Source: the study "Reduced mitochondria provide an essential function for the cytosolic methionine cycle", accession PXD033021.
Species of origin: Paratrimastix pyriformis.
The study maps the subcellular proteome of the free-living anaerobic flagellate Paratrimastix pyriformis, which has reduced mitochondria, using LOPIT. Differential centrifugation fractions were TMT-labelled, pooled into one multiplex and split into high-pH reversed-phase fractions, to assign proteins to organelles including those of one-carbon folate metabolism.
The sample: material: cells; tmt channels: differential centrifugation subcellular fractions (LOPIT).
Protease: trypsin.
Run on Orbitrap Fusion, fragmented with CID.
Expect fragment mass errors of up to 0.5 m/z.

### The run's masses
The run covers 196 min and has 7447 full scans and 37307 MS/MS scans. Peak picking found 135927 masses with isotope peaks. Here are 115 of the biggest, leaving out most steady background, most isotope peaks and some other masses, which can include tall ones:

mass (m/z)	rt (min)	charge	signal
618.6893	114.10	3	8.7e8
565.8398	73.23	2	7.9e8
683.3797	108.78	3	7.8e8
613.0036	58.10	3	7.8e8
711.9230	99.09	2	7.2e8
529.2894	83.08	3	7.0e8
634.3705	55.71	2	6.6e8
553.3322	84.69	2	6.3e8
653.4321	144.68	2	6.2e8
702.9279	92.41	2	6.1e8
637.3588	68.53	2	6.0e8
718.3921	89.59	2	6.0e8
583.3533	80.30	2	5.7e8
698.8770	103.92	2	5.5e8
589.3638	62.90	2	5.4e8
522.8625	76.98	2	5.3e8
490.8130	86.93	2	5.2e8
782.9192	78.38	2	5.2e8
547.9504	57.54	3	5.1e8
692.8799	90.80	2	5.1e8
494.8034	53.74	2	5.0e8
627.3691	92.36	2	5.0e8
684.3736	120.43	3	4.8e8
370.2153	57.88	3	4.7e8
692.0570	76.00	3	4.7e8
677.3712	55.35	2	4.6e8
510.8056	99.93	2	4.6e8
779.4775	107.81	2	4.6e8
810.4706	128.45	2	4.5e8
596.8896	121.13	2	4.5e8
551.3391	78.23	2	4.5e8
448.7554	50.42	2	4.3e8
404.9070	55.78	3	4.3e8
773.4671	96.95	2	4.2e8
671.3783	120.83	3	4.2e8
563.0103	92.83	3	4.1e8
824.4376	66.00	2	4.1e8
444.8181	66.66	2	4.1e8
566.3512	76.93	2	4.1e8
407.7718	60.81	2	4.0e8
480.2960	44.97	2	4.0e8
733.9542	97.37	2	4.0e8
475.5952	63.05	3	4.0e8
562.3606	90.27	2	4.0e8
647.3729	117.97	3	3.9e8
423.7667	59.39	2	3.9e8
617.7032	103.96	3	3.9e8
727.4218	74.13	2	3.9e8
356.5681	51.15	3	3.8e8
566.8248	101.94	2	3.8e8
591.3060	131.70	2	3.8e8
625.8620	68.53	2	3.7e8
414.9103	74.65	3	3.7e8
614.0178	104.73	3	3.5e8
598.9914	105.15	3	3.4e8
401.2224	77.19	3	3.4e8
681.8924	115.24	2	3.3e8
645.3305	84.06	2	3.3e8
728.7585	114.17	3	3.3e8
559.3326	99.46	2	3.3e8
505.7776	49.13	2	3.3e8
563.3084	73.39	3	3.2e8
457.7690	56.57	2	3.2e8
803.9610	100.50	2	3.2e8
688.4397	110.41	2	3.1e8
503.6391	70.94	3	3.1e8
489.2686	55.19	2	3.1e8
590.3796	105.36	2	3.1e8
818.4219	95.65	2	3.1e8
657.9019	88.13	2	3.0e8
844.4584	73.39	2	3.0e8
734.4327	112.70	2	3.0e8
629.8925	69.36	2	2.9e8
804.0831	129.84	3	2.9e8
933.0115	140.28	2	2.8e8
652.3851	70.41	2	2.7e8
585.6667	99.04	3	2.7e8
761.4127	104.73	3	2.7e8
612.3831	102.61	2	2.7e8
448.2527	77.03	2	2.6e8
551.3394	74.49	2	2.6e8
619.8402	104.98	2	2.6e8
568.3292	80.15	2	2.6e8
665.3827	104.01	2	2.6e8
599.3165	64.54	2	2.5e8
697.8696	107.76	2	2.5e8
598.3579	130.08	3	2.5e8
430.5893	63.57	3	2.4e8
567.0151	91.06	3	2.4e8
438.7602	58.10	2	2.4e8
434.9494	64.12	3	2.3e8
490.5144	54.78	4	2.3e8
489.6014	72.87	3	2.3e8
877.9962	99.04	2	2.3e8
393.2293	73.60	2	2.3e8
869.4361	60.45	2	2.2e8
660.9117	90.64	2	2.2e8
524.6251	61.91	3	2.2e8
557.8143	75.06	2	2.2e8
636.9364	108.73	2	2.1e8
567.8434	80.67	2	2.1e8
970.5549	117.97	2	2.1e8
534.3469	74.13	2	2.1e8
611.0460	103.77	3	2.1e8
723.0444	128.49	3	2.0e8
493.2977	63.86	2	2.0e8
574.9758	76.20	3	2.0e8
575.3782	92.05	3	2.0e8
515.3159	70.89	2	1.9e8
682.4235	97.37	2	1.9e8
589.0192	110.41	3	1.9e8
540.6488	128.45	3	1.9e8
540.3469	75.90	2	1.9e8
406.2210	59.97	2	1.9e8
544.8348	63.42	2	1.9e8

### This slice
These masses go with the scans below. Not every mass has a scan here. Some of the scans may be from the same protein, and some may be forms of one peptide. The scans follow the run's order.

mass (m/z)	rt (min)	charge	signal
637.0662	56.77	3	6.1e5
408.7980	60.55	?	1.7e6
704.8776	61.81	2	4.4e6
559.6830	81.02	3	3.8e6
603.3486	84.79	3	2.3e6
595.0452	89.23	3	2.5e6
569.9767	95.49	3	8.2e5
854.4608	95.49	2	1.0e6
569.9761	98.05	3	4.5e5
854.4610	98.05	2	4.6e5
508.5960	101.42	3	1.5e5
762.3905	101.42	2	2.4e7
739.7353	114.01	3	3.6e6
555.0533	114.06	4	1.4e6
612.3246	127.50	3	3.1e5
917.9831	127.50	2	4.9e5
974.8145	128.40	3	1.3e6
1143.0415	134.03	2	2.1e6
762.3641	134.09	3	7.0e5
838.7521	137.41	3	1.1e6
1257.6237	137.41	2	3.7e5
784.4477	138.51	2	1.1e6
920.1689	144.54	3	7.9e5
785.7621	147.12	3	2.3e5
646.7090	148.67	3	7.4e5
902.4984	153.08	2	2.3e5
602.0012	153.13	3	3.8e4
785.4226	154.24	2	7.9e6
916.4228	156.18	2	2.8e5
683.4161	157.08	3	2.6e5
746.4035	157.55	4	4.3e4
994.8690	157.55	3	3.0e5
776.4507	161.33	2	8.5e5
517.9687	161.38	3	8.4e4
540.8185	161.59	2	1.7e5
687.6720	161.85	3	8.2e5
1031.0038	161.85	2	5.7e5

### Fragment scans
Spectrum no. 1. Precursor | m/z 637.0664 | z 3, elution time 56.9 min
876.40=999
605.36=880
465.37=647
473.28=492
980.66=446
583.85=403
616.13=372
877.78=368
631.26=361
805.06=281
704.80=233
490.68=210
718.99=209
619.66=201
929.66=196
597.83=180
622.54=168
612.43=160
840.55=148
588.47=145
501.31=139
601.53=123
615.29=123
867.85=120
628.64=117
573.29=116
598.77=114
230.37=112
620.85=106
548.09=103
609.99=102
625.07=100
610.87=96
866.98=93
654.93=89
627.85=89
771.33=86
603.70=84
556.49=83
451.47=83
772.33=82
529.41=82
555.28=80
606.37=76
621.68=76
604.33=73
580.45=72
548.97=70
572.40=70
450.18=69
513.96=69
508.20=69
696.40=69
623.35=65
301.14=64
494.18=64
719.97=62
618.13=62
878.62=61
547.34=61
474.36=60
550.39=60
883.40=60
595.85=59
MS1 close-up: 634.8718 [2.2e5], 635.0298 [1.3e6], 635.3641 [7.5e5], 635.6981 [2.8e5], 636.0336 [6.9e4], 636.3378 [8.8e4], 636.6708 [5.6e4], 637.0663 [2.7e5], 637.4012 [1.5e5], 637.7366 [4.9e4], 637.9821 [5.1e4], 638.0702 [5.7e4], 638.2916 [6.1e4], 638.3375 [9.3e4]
Fragment matches:
ion	m/z
y2	473.28
y3	601.53
y7	980.66
y7 2+	490.68
y11 2+	805.06
b3	501.31
b4	572.40
b5	929.66
b5 2+	465.37
b6 2+	513.96
b8 2+	597.83
b9 2+	654.93
b10 2+	718.99
parent-H2O 3+	631.26
y2 iso1	474.36
Best match: [TMT6plex]-ATVAK[TMT6plex]PPANQPK[TMT6plex] (99%)
Source protein: Uncharacterized protein (PAPYR_10929, A0ABQ8U7J3)

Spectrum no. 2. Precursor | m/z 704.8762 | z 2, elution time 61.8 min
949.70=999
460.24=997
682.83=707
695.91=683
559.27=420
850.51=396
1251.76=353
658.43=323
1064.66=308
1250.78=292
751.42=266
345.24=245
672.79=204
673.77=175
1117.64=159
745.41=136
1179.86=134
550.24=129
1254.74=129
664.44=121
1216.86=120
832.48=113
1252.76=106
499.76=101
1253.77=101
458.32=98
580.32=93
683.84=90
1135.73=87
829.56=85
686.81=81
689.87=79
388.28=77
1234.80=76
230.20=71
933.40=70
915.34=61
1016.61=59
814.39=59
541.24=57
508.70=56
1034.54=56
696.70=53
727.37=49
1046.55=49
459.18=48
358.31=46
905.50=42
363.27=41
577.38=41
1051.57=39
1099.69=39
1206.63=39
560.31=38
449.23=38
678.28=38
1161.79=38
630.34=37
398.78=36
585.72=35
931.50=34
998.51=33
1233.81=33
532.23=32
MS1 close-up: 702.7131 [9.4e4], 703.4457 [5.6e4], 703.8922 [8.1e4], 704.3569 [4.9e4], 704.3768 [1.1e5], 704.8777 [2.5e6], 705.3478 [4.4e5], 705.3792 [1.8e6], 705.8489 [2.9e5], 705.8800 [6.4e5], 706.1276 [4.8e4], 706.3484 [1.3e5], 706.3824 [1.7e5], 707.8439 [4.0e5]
Fragment matches:
ion	m/z
y5	577.38
y6	664.44
y7	751.42
y8	850.51
y9	949.70
y10	1064.66
b1	345.24
b2	460.24
b3	559.27
b4	658.43
b5	745.41
b6	832.48
b7	933.40
b8	1034.54
b9	1135.73
b10	1234.80
y3-NH3	358.31
y4-H2O	458.32
y9-H2O	931.50
y10-H2O	1046.55
b3-H2O	541.24
b5-H2O	727.37
b6-H2O	814.39
b8-H2O	1016.61
b9-H2O	1117.64
a4	630.34
a7	905.50
a10	1206.63
parent-H2O 2+	695.91
Best match: [TMT6plex]-DDVVSSTTTVR (99%)
Source protein: Uncharacterized protein (PAPYR_10929, A0ABQ8U7J3)

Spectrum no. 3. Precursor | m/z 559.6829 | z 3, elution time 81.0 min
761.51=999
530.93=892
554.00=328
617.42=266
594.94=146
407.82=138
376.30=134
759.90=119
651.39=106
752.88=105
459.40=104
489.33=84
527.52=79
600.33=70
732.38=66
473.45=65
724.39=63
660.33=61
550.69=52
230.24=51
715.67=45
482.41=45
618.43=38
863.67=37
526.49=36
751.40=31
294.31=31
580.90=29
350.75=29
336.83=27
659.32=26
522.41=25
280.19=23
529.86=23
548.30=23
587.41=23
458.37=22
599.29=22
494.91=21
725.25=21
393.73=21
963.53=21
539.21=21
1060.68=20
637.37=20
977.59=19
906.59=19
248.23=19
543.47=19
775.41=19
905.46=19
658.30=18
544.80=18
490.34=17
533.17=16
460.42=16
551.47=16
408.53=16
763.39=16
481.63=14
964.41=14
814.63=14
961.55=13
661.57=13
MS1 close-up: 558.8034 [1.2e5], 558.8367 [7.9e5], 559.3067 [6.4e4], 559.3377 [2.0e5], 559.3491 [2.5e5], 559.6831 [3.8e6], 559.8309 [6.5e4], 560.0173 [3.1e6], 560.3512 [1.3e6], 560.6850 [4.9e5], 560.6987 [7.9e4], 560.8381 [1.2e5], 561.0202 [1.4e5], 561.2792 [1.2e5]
Fragment matches:
ion	m/z
y1	376.30
y2	489.33
y3	617.42
y4	732.38
b1	587.41
b1 2+	294.31
b2 2+	350.75
b3 2+	407.82
b4 2+	473.45
b5 2+	530.93
b6 2+	594.94
b7 2+	651.39
parent-H2O 3+	554.00
y2 iso1	490.34
y3 iso1	618.43
Best match: [TMT6plex]-K[TMT6plex]LNMDQLK[TMT6plex] (99%)
Source protein: X-ray repair cross-complementing protein 5 (PAPYR_2269, A0ABQ8UV38)

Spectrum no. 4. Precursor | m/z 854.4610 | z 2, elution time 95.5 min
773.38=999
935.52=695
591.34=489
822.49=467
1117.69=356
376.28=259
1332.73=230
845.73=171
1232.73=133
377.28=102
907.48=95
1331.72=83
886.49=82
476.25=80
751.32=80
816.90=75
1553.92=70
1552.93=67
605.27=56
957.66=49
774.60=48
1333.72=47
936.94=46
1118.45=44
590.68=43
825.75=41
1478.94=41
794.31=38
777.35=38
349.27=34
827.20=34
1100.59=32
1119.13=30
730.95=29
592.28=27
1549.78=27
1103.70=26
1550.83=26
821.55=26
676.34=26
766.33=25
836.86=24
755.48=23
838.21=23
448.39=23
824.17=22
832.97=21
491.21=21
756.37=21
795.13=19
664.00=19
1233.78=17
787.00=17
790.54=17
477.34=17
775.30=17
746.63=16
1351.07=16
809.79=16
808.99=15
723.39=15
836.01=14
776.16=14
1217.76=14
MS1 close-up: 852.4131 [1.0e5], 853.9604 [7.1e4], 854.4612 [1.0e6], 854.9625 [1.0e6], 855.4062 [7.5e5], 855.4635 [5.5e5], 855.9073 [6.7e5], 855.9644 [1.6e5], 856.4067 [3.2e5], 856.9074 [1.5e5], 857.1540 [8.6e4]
Fragment matches:
ion	m/z
y1	376.28
y2	491.21
y3	605.27
y4	676.34
y5	773.38
y6	886.49
y7	957.66
y8	1117.69
y9	1232.73
y10	1331.72
b2	476.25
b3	591.34
b4	751.32
b5	822.49
b6	935.52
b8	1103.70
b10	1332.73
y5-H2O	755.48
y8-NH3	1100.59
a1	349.27
a2	448.39
a6	907.48
parent-H2O 2+	845.73
b2 iso1	477.34
b3 iso1	592.28
y9 iso1	1233.78
b10 iso1	1333.72
Best match: [TMT6plex]-FVDC[Carbamidomethyl]AIPANN[Deamidated]K[TMT6plex] (99%)
Source protein: Small ribosomal subunit protein uS2 (PAPYR_6278, A0ABQ8UFG5)

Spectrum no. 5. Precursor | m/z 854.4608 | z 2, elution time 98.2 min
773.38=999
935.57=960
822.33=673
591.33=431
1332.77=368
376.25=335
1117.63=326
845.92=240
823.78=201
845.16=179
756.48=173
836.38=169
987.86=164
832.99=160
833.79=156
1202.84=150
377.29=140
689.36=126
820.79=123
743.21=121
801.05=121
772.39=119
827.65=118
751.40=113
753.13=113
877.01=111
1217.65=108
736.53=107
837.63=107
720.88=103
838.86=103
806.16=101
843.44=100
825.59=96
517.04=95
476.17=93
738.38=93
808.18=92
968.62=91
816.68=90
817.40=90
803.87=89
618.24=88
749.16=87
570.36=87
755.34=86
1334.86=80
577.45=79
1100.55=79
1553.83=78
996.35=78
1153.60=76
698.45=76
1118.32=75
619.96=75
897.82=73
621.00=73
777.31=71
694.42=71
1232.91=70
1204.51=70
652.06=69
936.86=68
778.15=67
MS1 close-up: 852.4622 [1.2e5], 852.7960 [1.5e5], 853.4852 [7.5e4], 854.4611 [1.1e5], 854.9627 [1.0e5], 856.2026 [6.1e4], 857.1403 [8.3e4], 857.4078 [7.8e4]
Same precursor as scan 4, but 3 min later. Recurring here: scan 4's b3, b4, b5, b6, b10, y1, y5 and y8.
Fragment matches:
ion	m/z
y1	376.25
y5	773.38
y8	1117.63
b2	476.17
b3	591.33
b4	751.40
b5	822.33
b6	935.57
b9	1217.65
b10	1332.77
y5-NH3	756.48
y8-NH3	1100.55
Best match: [TMT6plex]-FVDC[Carbamidomethyl]AIPANN[Deamidated]K[TMT6plex] (98%)
Source protein: Small ribosomal subunit protein uS2 (PAPYR_6278, A0ABQ8UFG5)

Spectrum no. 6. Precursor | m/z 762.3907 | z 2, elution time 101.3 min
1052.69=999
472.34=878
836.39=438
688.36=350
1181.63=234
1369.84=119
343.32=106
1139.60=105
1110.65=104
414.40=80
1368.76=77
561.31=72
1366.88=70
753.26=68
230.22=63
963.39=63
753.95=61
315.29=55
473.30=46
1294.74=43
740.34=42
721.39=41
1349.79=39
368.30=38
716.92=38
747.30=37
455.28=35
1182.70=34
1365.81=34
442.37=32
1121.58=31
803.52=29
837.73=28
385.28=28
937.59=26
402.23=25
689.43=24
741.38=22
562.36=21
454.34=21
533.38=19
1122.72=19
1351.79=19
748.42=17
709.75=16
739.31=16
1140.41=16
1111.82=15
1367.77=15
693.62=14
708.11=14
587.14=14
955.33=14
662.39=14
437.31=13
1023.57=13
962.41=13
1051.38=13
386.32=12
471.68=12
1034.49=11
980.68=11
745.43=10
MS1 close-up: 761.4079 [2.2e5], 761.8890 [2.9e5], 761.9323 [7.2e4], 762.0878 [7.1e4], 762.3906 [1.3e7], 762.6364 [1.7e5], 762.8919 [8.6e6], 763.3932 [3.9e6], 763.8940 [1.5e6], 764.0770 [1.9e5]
Fragment matches:
ion	m/z
y3	385.28
y4	472.34
y6	688.36
y7	803.52
y7 2+	402.23
y8	963.39
y9	1110.65
y10	1181.63
b1	343.32
b2	414.40
b3	561.31
b4	721.39
b5	836.39
b6	937.59
b7	1052.69
b8	1139.60
b10	1349.79
y3-NH3	368.30
y4-H2O	454.34
y4-NH3	455.28
b8-H2O	1121.58
a1	315.29
y4 iso1	473.30
b3 iso1	562.36
y6 iso1	689.43
y9 iso1	1111.82
b8-H2O iso1	1122.72
b8 iso1	1140.41
y10 iso1	1182.70
Best match: [TMT6plex]-IAFC[Carbamidomethyl]DTDSPLR (99%)
Source protein: Small ribosomal subunit protein uS2 (PAPYR_6278, A0ABQ8UFG5)

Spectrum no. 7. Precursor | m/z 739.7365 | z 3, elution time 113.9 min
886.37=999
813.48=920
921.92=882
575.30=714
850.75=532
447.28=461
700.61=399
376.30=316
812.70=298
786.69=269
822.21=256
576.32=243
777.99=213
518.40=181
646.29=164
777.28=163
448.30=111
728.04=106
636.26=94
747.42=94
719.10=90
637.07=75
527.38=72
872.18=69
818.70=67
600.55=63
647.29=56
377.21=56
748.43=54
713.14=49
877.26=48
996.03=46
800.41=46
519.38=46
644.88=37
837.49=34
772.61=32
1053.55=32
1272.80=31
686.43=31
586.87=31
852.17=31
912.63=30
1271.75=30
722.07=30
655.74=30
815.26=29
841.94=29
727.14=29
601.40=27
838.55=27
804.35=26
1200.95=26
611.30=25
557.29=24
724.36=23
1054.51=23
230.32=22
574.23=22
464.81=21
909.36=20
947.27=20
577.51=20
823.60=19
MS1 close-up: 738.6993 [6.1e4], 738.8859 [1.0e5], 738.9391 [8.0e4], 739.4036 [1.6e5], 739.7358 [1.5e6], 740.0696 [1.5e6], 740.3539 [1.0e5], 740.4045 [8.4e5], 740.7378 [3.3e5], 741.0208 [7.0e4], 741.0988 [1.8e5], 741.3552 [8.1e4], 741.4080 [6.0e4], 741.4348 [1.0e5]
Fragment matches:
ion	m/z
y1	376.30
y2	447.28
y3	518.40
y4	575.30
y5	646.29
b3	611.30
b4	724.36
b5	837.49
b7	1053.55
b7 2+	527.38
b9	1271.75
b9 2+	636.26
b10 2+	700.61
b12 2+	786.69
b13 2+	822.21
b14 2+	850.75
b15 2+	886.37
b16 2+	921.92
y4-H2O	557.29
y7-H2O	800.41
b12-H2O 2+	777.28
y6 or y13 2+	747.42
y1 iso1	377.21
y2 iso1	448.30
y3 iso1	519.38
y4 iso1	576.32
y5 iso1	647.29
b7 iso1	1054.51
Best match: [TMT6plex]-HEDLITDFAQATAGAAK[TMT6plex] (99%)
Source protein: X-ray repair cross-complementing protein 5 (PAPYR_2269, A0ABQ8UV38)

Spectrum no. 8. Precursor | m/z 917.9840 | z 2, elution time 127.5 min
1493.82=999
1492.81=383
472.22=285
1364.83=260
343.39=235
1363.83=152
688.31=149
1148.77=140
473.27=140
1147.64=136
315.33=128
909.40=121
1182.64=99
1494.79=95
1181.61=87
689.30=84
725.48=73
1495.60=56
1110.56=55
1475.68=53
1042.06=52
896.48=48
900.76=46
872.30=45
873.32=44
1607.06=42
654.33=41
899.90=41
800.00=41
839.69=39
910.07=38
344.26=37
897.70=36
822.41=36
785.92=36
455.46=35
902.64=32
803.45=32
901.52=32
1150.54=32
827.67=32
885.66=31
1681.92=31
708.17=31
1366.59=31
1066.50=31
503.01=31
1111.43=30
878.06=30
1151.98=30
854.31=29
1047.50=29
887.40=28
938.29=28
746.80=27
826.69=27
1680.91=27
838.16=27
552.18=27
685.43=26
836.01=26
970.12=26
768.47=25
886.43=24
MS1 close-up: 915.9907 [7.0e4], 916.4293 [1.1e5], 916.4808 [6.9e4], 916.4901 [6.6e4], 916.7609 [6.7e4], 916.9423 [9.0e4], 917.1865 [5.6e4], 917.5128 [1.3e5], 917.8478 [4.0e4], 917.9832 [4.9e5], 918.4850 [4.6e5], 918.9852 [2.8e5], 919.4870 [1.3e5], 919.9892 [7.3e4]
Relative to scan 6, the neutral mass is about 311.19 Da heavier. Shared peaks include scan 6's b1, y4, y6, y7, y9 and y10. Moved by the same mass: scan 6's b2 to 725.48 (b5 here), b5 to 1147.64 (b8 here), b7 to 1363.83 (b10 here).
Fragment matches:
ion	m/z
y4	472.22
y6	688.31
y7	803.45
y9	1110.56
y10	1181.61
y13	1492.81
b1	343.39
b4	654.33
b5	725.48
b8	1147.64
b10	1363.83
y4-NH3	455.46
y13-NH3	1475.68
a1	315.33
y6 iso1	689.30
y9 iso1	1111.43
Best match: [TMT6plex]-IPTIAFC[Carbamidomethyl]DTDSPLR (99%)
Source protein: Small ribosomal subunit protein uS2 (PAPYR_6278, A0ABQ8UFG5)

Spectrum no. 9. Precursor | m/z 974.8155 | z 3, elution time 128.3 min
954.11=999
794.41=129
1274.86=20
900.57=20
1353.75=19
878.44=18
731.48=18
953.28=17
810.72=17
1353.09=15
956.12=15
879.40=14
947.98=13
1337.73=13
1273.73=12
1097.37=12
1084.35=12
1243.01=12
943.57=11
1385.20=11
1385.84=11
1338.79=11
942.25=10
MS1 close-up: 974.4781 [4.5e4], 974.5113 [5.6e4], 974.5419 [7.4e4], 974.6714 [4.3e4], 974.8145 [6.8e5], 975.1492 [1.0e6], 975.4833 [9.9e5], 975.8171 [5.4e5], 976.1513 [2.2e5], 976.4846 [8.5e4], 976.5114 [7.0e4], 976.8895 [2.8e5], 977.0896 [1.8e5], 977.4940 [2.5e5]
Fragment matches:
ion	m/z
y10 2+	794.41
b13 2+	954.11
Best match: [TMT6plex]-AEEW[Trp->Kynurenin]EVM[Oxidation]PDLFFYREPEEK[TMT6plex] (35%)
Source protein: Small ribosomal subunit protein uS2 (PAPYR_6278, A0ABQ8UFG5), if the peptide is right

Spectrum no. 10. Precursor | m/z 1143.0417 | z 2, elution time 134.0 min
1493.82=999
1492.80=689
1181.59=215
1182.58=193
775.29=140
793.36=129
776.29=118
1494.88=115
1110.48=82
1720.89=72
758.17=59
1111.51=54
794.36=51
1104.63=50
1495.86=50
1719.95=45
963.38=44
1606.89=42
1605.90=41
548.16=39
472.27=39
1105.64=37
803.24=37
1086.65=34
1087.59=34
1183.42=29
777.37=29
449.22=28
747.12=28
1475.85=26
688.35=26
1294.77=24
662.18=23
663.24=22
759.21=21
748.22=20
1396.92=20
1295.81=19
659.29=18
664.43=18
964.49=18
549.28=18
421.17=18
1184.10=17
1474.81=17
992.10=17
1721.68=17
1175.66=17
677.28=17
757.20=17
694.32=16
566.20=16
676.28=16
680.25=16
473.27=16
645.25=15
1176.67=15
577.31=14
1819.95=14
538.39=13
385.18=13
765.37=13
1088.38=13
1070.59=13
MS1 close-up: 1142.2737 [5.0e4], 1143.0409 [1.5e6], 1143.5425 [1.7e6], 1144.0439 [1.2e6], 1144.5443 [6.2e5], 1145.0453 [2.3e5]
Relative to scan 8, the neutral mass is about 450.12 Da heavier. The peaks in common include that scan's y4, y6, y9, y10 and y13. Moved by the same mass: scan 8's b1 to 793.36 (b7 here), b4 to 1104.63 (b10 here), b5 to 1175.66 (b11 here).
Fragment matches:
ion	m/z
y4	472.27
y6	688.35
y9	1110.48
y10	1181.59
y13	1492.80
y13 2+	747.12
y14	1605.90
y15	1719.95
b7	793.36
b10	1104.63
b11	1175.66
y13-NH3	1475.85
b4-H2O	449.22
b5-H2O	548.16
b6-H2O	662.18
b7-H2O	775.29
b10-H2O	1086.65
y4 iso1	473.27
b5-H2O iso1	549.28
b7 iso1	794.36
b10 iso1	1105.64
y9 iso1	1111.51
b11 iso1	1176.67
y10 iso1	1182.58
y14 iso1	1606.89
Best match: ESSYVNIPTIAFC[Carbamidomethyl]DTDSPLR (99%)
Source protein: Small ribosomal subunit protein uS2 (PAPYR_6278, A0ABQ8UFG5)

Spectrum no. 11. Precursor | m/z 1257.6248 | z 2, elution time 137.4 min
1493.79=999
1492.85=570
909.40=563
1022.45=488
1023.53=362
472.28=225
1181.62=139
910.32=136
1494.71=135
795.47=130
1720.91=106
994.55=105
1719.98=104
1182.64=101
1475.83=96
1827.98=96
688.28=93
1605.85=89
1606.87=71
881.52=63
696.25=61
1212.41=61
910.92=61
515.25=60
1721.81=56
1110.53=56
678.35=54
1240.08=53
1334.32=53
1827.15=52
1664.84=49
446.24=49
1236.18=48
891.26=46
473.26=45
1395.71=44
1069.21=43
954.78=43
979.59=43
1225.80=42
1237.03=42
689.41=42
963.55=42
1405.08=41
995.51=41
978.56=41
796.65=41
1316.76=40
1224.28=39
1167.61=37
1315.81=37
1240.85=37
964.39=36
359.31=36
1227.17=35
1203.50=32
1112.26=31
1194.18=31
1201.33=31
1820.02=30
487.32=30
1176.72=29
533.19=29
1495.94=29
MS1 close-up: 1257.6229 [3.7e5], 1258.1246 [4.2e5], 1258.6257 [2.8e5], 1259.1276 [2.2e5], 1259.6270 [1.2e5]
Compared with scan 10, this peptide measures about 229.17 Da heavier. The peaks in common include that scan's y4, y6, y9, y10, y13, y14 and y15. Shifted by that mass: scan 10's b7 to 1022.45.
Fragment matches:
ion	m/z
y4	472.28
y6	688.28
y8	963.55
y9	1110.53
y10	1181.62
y12	1395.71
y13	1492.85
y14	1605.85
y15	1719.98
b1	359.31
b2	446.24
b3	533.19
b4	696.25
b5	795.47
b6	909.40
b7	1022.45
y13-NH3	1475.83
b3-H2O	515.25
b4-H2O	678.35
b9-NH3	1203.50
b10-H2O	1315.81
b10-NH3	1316.76
a6	881.52
a7	994.55
y4 iso1	473.26
y6 iso1	689.41
b5 iso1	796.65
b6 iso1	910.32
b7 iso1	1023.53
y10 iso1	1182.64
y14 iso1	1606.87
y15 iso1	1720.91
Best match: [TMT6plex]-ESSYVNIPTIAFC[Carbamidomethyl]DTDSPLR (99%)
Source protein: Small ribosomal subunit protein uS2 (PAPYR_6278, A0ABQ8UFG5)

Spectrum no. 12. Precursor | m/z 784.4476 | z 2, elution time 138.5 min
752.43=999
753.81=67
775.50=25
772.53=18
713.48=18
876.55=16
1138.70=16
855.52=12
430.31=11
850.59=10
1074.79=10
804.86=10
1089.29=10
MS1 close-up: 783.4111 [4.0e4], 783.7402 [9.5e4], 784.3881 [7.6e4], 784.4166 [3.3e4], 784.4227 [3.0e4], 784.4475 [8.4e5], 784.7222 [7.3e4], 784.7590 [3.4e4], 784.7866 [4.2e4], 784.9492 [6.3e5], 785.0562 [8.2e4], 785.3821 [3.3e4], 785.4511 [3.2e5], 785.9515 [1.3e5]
Fragment matches:
ion	m/z
b2	430.31
b5	713.48
b6	876.55
parent-H2O 2+	775.50
Best match: [TMT6plex]-SIGLLYWM[Oxidation]LAR (90%)
Source protein: Small ribosomal subunit protein uS2 (PAPYR_6278, A0ABQ8UFG5)

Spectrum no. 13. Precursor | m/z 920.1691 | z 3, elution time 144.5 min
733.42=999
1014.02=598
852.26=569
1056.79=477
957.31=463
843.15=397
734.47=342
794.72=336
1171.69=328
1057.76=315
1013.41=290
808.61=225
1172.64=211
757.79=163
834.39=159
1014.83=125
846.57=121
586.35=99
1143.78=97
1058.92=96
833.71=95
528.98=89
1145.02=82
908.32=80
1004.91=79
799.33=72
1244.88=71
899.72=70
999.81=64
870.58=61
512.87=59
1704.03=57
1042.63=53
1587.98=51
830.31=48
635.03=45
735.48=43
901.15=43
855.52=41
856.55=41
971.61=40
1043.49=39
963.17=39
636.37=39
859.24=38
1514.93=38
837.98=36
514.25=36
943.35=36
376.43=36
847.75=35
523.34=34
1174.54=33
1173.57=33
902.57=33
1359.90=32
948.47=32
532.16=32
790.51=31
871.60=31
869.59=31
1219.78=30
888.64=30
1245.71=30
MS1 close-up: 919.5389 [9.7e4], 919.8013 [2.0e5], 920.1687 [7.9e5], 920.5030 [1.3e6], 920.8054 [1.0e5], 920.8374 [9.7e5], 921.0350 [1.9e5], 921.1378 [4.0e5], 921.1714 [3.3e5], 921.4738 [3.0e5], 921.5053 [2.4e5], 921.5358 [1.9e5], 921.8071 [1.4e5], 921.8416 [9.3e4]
Fragment matches:
ion	m/z
y1	376.43
y2	523.34
y3	636.37
y4	733.42
y5	846.57
y7	1056.79
y7 2+	528.98
y8	1143.78
y9	1244.88
y10	1359.90
y12	1587.98
y12 2+	794.72
y13 2+	859.24
b5	870.58
b6	971.61
b7	1042.63
b8	1171.69
b8 2+	586.35
b9 2+	635.03
b11 2+	757.79
b12 2+	808.61
b13 2+	852.26
b15 2+	957.31
b16 2+	1013.41
b13-H2O 2+	843.15
y4 iso1	734.47
y5 iso1	847.75
b5 iso1	871.60
b7 iso1	1043.49
y7 iso1	1057.76
b8 iso1	1172.64
y9 iso1	1245.71
Best match: [TMT6plex]-QHFDLTAEPMDTSPIIPLFK[TMT6plex] (99%)
Source protein: Uncharacterized protein (PAPYR_10929, A0ABQ8U7J3)

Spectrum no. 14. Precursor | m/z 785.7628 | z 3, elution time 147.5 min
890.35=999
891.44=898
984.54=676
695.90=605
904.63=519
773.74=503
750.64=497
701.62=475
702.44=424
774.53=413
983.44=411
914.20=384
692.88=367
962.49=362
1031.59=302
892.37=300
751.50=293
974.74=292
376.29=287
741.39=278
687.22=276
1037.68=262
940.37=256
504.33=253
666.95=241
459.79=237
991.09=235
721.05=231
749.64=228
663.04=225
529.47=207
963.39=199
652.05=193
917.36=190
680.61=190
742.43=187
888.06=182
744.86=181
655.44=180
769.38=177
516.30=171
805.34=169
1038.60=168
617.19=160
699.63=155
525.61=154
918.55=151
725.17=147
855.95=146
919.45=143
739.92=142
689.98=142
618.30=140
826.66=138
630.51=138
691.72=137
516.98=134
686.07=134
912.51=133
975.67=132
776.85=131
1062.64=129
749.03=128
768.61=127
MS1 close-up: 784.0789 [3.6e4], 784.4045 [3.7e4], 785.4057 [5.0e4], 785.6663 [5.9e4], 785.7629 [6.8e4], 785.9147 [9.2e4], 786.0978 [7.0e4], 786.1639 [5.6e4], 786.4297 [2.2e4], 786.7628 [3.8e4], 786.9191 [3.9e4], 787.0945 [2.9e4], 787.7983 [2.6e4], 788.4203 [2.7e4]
Fragment matches:
ion	m/z
y1	376.29
y2	504.33
y6	962.49
y9 2+	663.04
b5	805.34
b7	1031.59
y6 iso1	963.39
Best match: [TMT6plex]-DSIIFLIDC[Carbamidomethyl]SPTM[Oxidation]LQK[TMT6plex] (90%)
Source protein: X-ray repair cross-complementing protein 5 (PAPYR_2269, A0ABQ8UV38)

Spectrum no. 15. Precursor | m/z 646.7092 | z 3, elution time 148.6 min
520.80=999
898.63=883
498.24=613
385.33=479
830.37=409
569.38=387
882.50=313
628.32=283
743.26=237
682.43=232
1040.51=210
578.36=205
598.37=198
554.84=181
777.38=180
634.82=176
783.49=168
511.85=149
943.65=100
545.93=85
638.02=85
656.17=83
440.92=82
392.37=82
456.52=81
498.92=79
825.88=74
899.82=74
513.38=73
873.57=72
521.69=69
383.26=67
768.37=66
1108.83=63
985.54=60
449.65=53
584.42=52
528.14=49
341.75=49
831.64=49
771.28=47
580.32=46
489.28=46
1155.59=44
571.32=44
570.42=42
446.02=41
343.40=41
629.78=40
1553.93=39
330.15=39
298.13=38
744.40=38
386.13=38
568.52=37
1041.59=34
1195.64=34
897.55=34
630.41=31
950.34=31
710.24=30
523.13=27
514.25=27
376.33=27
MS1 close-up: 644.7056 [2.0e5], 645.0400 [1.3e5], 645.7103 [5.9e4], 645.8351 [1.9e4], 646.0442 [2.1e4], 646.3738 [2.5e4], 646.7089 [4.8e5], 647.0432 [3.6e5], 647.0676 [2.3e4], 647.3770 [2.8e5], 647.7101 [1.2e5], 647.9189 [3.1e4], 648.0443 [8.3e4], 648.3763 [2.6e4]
Fragment matches:
ion	m/z
y3	385.33
y5	628.32
y6	743.26
y7	830.37
y8	943.65
y9	1040.51
y9 2+	520.80
y10	1155.59
y10 2+	578.36
b1	343.40
b2	456.52
b3	569.38
b4	682.43
b5	783.49
b5 2+	392.37
b6	898.63
b7 2+	498.24
b8	1108.83
b8 2+	554.84
b9	1195.64
b9 2+	598.37
b10 2+	656.17
b12	1553.93
b12 2+	777.38
b13 2+	825.88
b14 2+	882.50
y9-H2O 2+	511.85
b7-H2O 2+	489.28
b8-H2O 2+	545.93
b12-H2O 2+	768.37
b14-H2O 2+	873.57
b3 iso1	570.42
y6 iso1	744.40
b6 iso1	899.82
y9 iso1	1041.59
Best match: [TMT6plex]-LLILTDPLSDNQ[Deamidated]PIR (60%); [TMT6plex]-LLILTDPLSDN[Deamidated]QPIR (35%)
Source protein: Small ribosomal subunit protein uS2 (PAPYR_6278, A0ABQ8UFG5)

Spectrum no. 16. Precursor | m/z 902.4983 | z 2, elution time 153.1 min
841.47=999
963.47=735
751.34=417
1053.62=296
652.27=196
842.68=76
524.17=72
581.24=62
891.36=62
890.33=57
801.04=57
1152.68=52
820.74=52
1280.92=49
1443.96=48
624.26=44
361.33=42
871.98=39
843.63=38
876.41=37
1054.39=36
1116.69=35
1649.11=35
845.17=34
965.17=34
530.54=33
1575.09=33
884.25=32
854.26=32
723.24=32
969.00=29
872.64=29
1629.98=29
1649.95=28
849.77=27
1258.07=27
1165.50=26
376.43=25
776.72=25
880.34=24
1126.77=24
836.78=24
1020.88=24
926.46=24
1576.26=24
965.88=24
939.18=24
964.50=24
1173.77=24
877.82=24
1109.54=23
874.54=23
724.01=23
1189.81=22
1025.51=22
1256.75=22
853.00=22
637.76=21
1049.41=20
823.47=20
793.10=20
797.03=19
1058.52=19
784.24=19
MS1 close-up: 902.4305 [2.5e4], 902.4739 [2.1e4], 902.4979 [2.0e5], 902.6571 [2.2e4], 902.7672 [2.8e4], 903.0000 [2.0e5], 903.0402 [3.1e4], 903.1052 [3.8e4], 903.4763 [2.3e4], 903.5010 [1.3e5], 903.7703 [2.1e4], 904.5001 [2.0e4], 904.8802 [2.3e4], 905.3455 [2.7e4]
Fragment matches:
ion	m/z
y7	841.47
y9	1053.62
y10	1152.68
y13	1443.96
b1	361.33
b2	524.17
b3	581.24
b4	652.27
b5	751.34
b7	963.47
b9	1173.77
b13	1629.98
y7-H2O	823.47
b10-H2O	1256.75
a4	624.26
b7 iso1	964.50
Best match: [TMT6plex]-MYGAVPDPLTLLER (99%)
Source protein: non-specific serine/threonine protein kinase (PAPYR_2019, A0ABQ8UV66)

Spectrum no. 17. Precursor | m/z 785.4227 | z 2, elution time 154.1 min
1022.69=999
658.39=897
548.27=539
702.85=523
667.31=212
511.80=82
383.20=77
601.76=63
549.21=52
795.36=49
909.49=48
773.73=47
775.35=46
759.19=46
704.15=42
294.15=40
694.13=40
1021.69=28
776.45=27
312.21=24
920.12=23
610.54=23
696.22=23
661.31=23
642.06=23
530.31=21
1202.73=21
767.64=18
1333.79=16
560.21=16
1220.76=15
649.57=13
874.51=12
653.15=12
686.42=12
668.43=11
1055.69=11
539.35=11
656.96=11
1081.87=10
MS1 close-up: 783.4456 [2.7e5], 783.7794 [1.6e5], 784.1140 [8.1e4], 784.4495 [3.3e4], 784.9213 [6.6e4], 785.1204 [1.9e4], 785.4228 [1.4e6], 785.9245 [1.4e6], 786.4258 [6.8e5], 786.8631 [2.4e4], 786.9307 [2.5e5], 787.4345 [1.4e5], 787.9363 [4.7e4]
Against scan 11, this peptide measures about 944.40 Da lighter. Shared peaks include scan 11's b4, b5, b6 and b7. Moved by the same mass: that scan's y13 to 548.27 (y5 here), y14 to 661.31 (y6 here), y15 to 775.35 (y7 here).
Fragment matches:
ion	m/z
y5	548.27
y6	661.31
y7	775.35
b4	696.22
b5	795.36
b6	909.49
b7	1022.69
b7 2+	511.80
b10 2+	667.31
y5-H2O	530.31
y5 iso1	549.21
Best match: [TMT6plex]-ESSYVNIPTIAF (99%)
Source protein: Small ribosomal subunit protein uS2 (PAPYR_6278, A0ABQ8UFG5)

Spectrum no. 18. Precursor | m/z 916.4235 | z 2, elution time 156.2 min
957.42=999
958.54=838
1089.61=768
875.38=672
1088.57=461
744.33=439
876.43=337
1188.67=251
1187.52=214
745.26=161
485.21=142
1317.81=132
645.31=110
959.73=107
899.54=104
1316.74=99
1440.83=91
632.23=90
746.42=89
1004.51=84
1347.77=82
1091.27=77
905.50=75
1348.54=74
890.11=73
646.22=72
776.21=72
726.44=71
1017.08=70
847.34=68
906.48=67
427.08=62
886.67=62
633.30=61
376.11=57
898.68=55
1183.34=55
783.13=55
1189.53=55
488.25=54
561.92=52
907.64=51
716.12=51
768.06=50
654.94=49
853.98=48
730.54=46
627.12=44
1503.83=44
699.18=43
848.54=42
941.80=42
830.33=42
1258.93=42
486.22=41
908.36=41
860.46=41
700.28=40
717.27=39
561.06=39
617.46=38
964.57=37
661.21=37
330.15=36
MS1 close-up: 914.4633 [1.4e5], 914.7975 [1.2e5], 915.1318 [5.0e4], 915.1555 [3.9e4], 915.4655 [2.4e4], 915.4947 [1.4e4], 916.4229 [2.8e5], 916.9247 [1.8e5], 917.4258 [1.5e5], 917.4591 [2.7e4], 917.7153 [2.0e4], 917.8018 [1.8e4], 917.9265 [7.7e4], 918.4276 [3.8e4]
Fragment matches:
ion	m/z
y3	485.21
y4	632.23
y6	860.46
y7	957.42
y8	1088.57
y9	1187.52
y10	1316.74
b3	330.15
b5	645.31
b6	744.33
b7	875.38
b11	1347.77
b5-H2O	627.12
b6-H2O	726.44
a4	488.25
a7	847.34
y3 iso1	486.22
b7 iso1	876.43
Best match: AEEWEVMPDLFFYR (99%)
Source protein: Small ribosomal subunit protein uS2 (PAPYR_6278, A0ABQ8UFG5)

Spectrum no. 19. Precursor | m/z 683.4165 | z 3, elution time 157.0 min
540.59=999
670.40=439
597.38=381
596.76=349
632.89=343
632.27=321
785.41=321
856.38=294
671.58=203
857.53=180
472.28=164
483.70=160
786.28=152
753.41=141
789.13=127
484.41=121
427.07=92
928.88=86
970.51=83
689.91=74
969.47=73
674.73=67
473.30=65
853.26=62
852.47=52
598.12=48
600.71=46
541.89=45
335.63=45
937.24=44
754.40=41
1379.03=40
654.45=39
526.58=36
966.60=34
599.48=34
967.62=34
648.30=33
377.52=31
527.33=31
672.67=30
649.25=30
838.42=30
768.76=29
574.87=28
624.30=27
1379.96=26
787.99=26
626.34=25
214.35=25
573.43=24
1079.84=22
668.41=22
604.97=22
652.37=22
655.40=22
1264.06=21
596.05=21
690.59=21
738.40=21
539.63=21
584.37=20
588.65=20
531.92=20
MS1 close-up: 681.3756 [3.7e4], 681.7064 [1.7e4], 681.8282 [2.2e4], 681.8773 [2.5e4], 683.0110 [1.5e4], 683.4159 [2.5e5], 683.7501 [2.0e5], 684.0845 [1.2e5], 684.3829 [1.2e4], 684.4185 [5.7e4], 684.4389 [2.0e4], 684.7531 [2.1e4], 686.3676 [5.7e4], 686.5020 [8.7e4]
Fragment matches:
ion	m/z
y4	472.28
y5	573.43
y6	670.40
y6 2+	335.63
y7	785.41
y8	856.38
y9	969.47
y10 2+	541.89
y12 2+	648.30
b4	654.45
b5	753.41
b6	852.47
b7	966.60
b7 2+	483.70
b8 2+	540.59
b9 2+	597.38
b10 2+	632.89
b11 2+	689.91
b12 2+	738.40
b13 2+	789.13
y6-H2O	652.37
y8-H2O	838.42
b16-H2O 2+ or b16-NH3 2+	928.88
y4 iso1	473.30
b4 iso1	655.40
y6 iso1	671.58
y7 iso1	786.28
y8 iso1	857.53
Best match: [TMT6plex]-ITPLVVNLLADPTPSIR (99%)
Source protein: non-specific serine/threonine protein kinase (PAPYR_2019, A0ABQ8UV66)

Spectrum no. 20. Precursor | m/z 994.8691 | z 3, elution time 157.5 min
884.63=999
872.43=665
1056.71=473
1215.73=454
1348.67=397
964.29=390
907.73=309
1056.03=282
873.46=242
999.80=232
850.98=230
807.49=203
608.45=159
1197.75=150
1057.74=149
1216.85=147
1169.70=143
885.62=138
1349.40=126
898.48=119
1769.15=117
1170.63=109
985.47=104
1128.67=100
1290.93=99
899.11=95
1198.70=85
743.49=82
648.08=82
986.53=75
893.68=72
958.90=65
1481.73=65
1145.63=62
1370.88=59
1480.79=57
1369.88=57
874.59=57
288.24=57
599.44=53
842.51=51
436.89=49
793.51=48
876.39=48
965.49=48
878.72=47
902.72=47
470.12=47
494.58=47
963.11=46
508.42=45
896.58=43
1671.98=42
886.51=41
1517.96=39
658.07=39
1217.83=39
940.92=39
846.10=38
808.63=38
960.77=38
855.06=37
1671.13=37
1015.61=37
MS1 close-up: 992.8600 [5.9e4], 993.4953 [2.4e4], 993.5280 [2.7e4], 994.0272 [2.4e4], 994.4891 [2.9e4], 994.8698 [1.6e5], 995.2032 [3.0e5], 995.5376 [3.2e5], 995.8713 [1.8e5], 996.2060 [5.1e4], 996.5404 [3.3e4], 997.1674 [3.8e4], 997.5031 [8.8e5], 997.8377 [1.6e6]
Fragment matches:
ion	m/z
y2	288.24
y7	872.43
y7 2+	436.89
y8	985.47
y10	1169.70
y12	1369.88
y16 2+	884.63
b4	743.49
b7	1015.61
b7 2+	508.42
b8	1128.67
b9	1215.73
b9 2+	608.45
b13 2+	807.49
b14 2+	850.98
b15 2+	907.73
b16 2+	964.29
b17 2+	999.80
b18 2+	1056.03
b22 2+	1290.93
b23 2+	1348.67
b10-H2O 2+	648.08
b15-H2O 2+	898.48
b20 2+ or b9-H2O	1197.75
y7 iso1	873.46
y8 iso1	986.53
y10 iso1	1170.63
b9 iso1	1216.85
y12 iso1	1370.88
Best match: [TMT6plex]-LREDGSQLSPPGFSIIALPWADDIR (99%)
Source protein: X-ray repair cross-complementing protein 5 (PAPYR_2269, A0ABQ8UV38)

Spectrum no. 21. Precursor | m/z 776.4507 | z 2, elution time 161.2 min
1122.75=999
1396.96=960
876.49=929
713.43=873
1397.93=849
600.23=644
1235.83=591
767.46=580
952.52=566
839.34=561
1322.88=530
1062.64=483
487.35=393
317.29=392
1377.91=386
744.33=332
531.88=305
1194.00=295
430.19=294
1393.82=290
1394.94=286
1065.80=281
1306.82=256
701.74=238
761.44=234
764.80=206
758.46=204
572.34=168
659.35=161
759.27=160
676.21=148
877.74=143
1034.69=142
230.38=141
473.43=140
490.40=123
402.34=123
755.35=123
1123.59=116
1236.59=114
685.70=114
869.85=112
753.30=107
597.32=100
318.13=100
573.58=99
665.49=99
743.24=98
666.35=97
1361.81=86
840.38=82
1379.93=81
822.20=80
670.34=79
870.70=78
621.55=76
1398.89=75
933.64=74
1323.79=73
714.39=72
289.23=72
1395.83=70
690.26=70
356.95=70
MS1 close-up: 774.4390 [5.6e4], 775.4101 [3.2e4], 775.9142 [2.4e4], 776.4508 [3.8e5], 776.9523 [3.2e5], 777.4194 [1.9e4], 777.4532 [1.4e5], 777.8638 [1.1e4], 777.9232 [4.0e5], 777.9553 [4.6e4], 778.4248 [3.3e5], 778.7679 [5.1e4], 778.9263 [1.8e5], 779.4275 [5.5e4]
Compared with scan 12, this peptide measures about 15.99 Da lighter. Shared peaks include scan 12's b2, b5 and b6.
Fragment matches:
ion	m/z
y4	490.40
y5	676.21
y6	839.34
y7	952.52
y8	1065.80
y9	1122.75
y10	1235.83
b1	317.29
b2	430.19
b3	487.35
b4	600.23
b5	713.43
b6	876.49
b7	1062.64
b9	1306.82
b10	1377.91
y4-NH3	473.43
y5-NH3	659.35
a1	289.23
a2	402.34
a4	572.34
a7	1034.69
parent-H2O 2+	767.46
b5 iso1	714.39
y6 iso1	840.38
y9 iso1	1123.59
Best match: [TMT6plex]-SIGLLYWMLAR (99%)
Source protein: Small ribosomal subunit protein uS2 (PAPYR_6278, A0ABQ8UFG5)

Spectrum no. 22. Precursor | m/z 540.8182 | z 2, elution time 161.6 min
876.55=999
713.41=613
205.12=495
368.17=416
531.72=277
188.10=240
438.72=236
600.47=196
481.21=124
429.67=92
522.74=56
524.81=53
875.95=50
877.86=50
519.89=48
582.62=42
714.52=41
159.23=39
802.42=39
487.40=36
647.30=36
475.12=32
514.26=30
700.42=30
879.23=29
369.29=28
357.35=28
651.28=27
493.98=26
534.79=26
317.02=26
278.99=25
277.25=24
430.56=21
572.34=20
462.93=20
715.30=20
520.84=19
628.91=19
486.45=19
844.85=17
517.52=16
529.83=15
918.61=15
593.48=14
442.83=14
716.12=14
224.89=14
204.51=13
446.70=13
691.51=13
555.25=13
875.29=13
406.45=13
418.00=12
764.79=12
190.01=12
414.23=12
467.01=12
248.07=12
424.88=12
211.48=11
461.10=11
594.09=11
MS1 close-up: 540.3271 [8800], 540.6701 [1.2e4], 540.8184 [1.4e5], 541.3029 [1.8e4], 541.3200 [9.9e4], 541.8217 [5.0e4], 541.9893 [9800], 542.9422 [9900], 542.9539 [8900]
Compared with scan 21, the neutral mass is about 471.26 Da lighter. Shared peaks include that scan's b3, b4, b5 and b6. Shifted by that mass: that scan's y5 to 205.12 (y1 here), y6 to 368.17 (y2 here), y7 to 481.21 (y3 here), y9 to 651.28 (y5 here).
Fragment matches:
ion	m/z
y1	205.12
y2	368.17
y3	481.21
y5	651.28
b3	487.40
b4	600.47
b5	713.41
b6	876.55
y1-NH3	188.10
parent-H2O 2+	531.72
immonium W	159.23
y2 iso1	369.29
b5 iso1	714.52
Best match: [TMT6plex]-SIGLLYW (99%)
Source protein: Small ribosomal subunit protein uS2 (PAPYR_6278, A0ABQ8UFG5)

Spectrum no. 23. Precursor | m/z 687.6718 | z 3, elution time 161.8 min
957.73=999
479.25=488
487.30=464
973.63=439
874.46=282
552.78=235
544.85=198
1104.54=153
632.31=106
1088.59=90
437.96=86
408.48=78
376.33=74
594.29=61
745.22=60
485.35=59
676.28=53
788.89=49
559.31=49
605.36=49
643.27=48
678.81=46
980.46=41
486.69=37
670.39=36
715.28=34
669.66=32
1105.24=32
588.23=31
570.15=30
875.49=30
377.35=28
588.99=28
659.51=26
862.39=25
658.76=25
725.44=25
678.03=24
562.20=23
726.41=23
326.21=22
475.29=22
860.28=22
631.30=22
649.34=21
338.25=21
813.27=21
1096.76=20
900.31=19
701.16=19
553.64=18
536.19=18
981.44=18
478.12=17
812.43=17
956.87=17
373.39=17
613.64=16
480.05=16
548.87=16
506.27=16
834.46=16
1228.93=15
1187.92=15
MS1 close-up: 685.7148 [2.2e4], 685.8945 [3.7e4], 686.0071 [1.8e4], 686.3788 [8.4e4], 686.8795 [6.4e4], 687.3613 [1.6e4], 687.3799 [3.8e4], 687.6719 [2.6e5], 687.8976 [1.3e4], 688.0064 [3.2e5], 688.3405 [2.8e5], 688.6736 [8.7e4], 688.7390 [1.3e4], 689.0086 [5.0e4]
Compared with scan 18, the neutral mass is about 229.16 Da heavier. Recurring here: that scan's y3, y4, y7 and y8. Shifted by that mass: scan 18's b3 to 559.31, b5 to 874.46, b6 to 973.63, b7 to 1104.54.
Fragment matches:
ion	m/z
y2	338.25
y3	485.35
y4	632.31
y7	957.73
y7 2+	479.25
y8	1088.59
y8 2+	544.85
y9 2+	594.29
b3	559.31
b5	874.46
b5 2+	437.96
b6	973.63
b6 2+	487.30
b7	1104.54
b7 2+	552.78
b11 2+	788.89
b5 iso1	875.49
Best match: [TMT6plex]-AEEWEVMPDLFFYR (99%)
Source protein: Small ribosomal subunit protein uS2 (PAPYR_6278, A0ABQ8UFG5)

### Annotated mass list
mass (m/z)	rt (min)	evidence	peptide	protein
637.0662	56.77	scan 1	[TMT6plex]-ATVAK[TMT6plex]PPANQPK[TMT6plex]	Uncharacterized protein (A0ABQ8U7J3)
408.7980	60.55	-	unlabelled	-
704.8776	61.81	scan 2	[TMT6plex]-DDVVSSTTTVR	Uncharacterized protein (A0ABQ8U7J3)
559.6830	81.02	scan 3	[TMT6plex]-K[TMT6plex]LNMDQLK[TMT6plex]	X-ray repair cross-complementing protein 5 (A0ABQ8UV38)
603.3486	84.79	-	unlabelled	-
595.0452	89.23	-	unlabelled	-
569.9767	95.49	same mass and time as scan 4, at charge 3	[TMT6plex]-FVDC[Carbamidomethyl]AIPANN[Deamidated]K[TMT6plex]	Small ribosomal subunit protein uS2 (A0ABQ8UFG5)
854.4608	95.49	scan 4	[TMT6plex]-FVDC[Carbamidomethyl]AIPANN[Deamidated]K[TMT6plex]	Small ribosomal subunit protein uS2 (A0ABQ8UFG5)
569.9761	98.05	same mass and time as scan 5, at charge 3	[TMT6plex]-FVDC[Carbamidomethyl]AIPANN[Deamidated]K[TMT6plex]	Small ribosomal subunit protein uS2 (A0ABQ8UFG5)
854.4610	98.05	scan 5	[TMT6plex]-FVDC[Carbamidomethyl]AIPANN[Deamidated]K[TMT6plex]	Small ribosomal subunit protein uS2 (A0ABQ8UFG5)
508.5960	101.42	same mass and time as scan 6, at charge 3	[TMT6plex]-IAFC[Carbamidomethyl]DTDSPLR	Small ribosomal subunit protein uS2 (A0ABQ8UFG5)
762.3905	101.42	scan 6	[TMT6plex]-IAFC[Carbamidomethyl]DTDSPLR	Small ribosomal subunit protein uS2 (A0ABQ8UFG5)
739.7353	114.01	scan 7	[TMT6plex]-HEDLITDFAQATAGAAK[TMT6plex]	X-ray repair cross-complementing protein 5 (A0ABQ8UV38)
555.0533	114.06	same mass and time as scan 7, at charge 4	[TMT6plex]-HEDLITDFAQATAGAAK[TMT6plex]	X-ray repair cross-complementing protein 5 (A0ABQ8UV38)
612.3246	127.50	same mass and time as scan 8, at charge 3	[TMT6plex]-IPTIAFC[Carbamidomethyl]DTDSPLR	Small ribosomal subunit protein uS2 (A0ABQ8UFG5)
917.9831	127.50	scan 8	[TMT6plex]-IPTIAFC[Carbamidomethyl]DTDSPLR	Small ribosomal subunit protein uS2 (A0ABQ8UFG5)
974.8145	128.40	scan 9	[TMT6plex]-AEEW[Trp->Kynurenin]EVM[Oxidation]PDLFFYREPEEK[TMT6plex] (only a guess)	Small ribosomal subunit protein uS2 (A0ABQ8UFG5), if the peptide is right
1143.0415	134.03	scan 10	ESSYVNIPTIAFC[Carbamidomethyl]DTDSPLR	Small ribosomal subunit protein uS2 (A0ABQ8UFG5)
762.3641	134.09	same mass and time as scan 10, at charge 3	ESSYVNIPTIAFC[Carbamidomethyl]DTDSPLR	Small ribosomal subunit protein uS2 (A0ABQ8UFG5)
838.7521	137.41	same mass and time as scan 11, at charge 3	[TMT6plex]-ESSYVNIPTIAFC[Carbamidomethyl]DTDSPLR	Small ribosomal subunit protein uS2 (A0ABQ8UFG5)
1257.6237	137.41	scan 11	[TMT6plex]-ESSYVNIPTIAFC[Carbamidomethyl]DTDSPLR	Small ribosomal subunit protein uS2 (A0ABQ8UFG5)
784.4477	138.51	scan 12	[TMT6plex]-SIGLLYWM[Oxidation]LAR	Small ribosomal subunit protein uS2 (A0ABQ8UFG5)
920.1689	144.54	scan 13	[TMT6plex]-QHFDLTAEPMDTSPIIPLFK[TMT6plex]	Uncharacterized protein (A0ABQ8U7J3)
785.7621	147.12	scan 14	[TMT6plex]-DSIIFLIDC[Carbamidomethyl]SPTM[Oxidation]LQK[TMT6plex]	X-ray repair cross-complementing protein 5 (A0ABQ8UV38)
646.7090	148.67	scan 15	[TMT6plex]-LLILTDPLSDNQ[Deamidated]PIR (site uncertain)	Small ribosomal subunit protein uS2 (A0ABQ8UFG5)
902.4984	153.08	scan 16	[TMT6plex]-MYGAVPDPLTLLER	non-specific serine/threonine protein kinase (A0ABQ8UV66)
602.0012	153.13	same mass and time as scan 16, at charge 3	[TMT6plex]-MYGAVPDPLTLLER	non-specific serine/threonine protein kinase (A0ABQ8UV66)
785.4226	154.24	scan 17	[TMT6plex]-ESSYVNIPTIAF	Small ribosomal subunit protein uS2 (A0ABQ8UFG5)
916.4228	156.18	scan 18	AEEWEVMPDLFFYR	Small ribosomal subunit protein uS2 (A0ABQ8UFG5)
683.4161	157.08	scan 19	[TMT6plex]-ITPLVVNLLADPTPSIR	non-specific serine/threonine protein kinase (A0ABQ8UV66)
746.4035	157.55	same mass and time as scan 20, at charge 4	[TMT6plex]-LREDGSQLSPPGFSIIALPWADDIR	X-ray repair cross-complementing protein 5 (A0ABQ8UV38)
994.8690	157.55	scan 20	[TMT6plex]-LREDGSQLSPPGFSIIALPWADDIR	X-ray repair cross-complementing protein 5 (A0ABQ8UV38)
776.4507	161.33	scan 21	[TMT6plex]-SIGLLYWMLAR	Small ribosomal subunit protein uS2 (A0ABQ8UFG5)
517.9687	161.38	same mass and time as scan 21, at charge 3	[TMT6plex]-SIGLLYWMLAR	Small ribosomal subunit protein uS2 (A0ABQ8UFG5)
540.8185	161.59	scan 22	[TMT6plex]-SIGLLYW	Small ribosomal subunit protein uS2 (A0ABQ8UFG5)
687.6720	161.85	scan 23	[TMT6plex]-AEEWEVMPDLFFYR	Small ribosomal subunit protein uS2 (A0ABQ8UFG5)
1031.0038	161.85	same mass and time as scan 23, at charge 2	[TMT6plex]-AEEWEVMPDLFFYR	Small ribosomal subunit protein uS2 (A0ABQ8UFG5)

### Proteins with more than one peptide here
- Scans 1, 2 and 13: 3 peptides of Uncharacterized protein (PAPYR_10929, A0ABQ8U7J3). These scans cover residues 34-53, 206-216 and 274-285 of its 309 residues.
- Scans 3, 7, 14 and 20: 4 peptides of X-ray repair cross-complementing protein 5 (PAPYR_2269, A0ABQ8UV38). These scans cover residues 48-63, 481-505, 581-597 and 637-644 of its 721 residues.
- Scans 4, 5, 6, 8, 10, 11, 12, 15, 17, 18, 21, 22 and 23: 9 peptides of Small ribosomal subunit protein uS2 (PAPYR_6278, A0ABQ8UFG5). These scans cover residues 432-477, 481-491 and 503-516 of its 589 residues. Scan 9 may belong here too.
- Scans 16 and 19: 2 peptides of non-specific serine/threonine protein kinase (PAPYR_2019, A0ABQ8UV66). These scans cover residues 647-663 and 1669-1682 of its 1896 residues.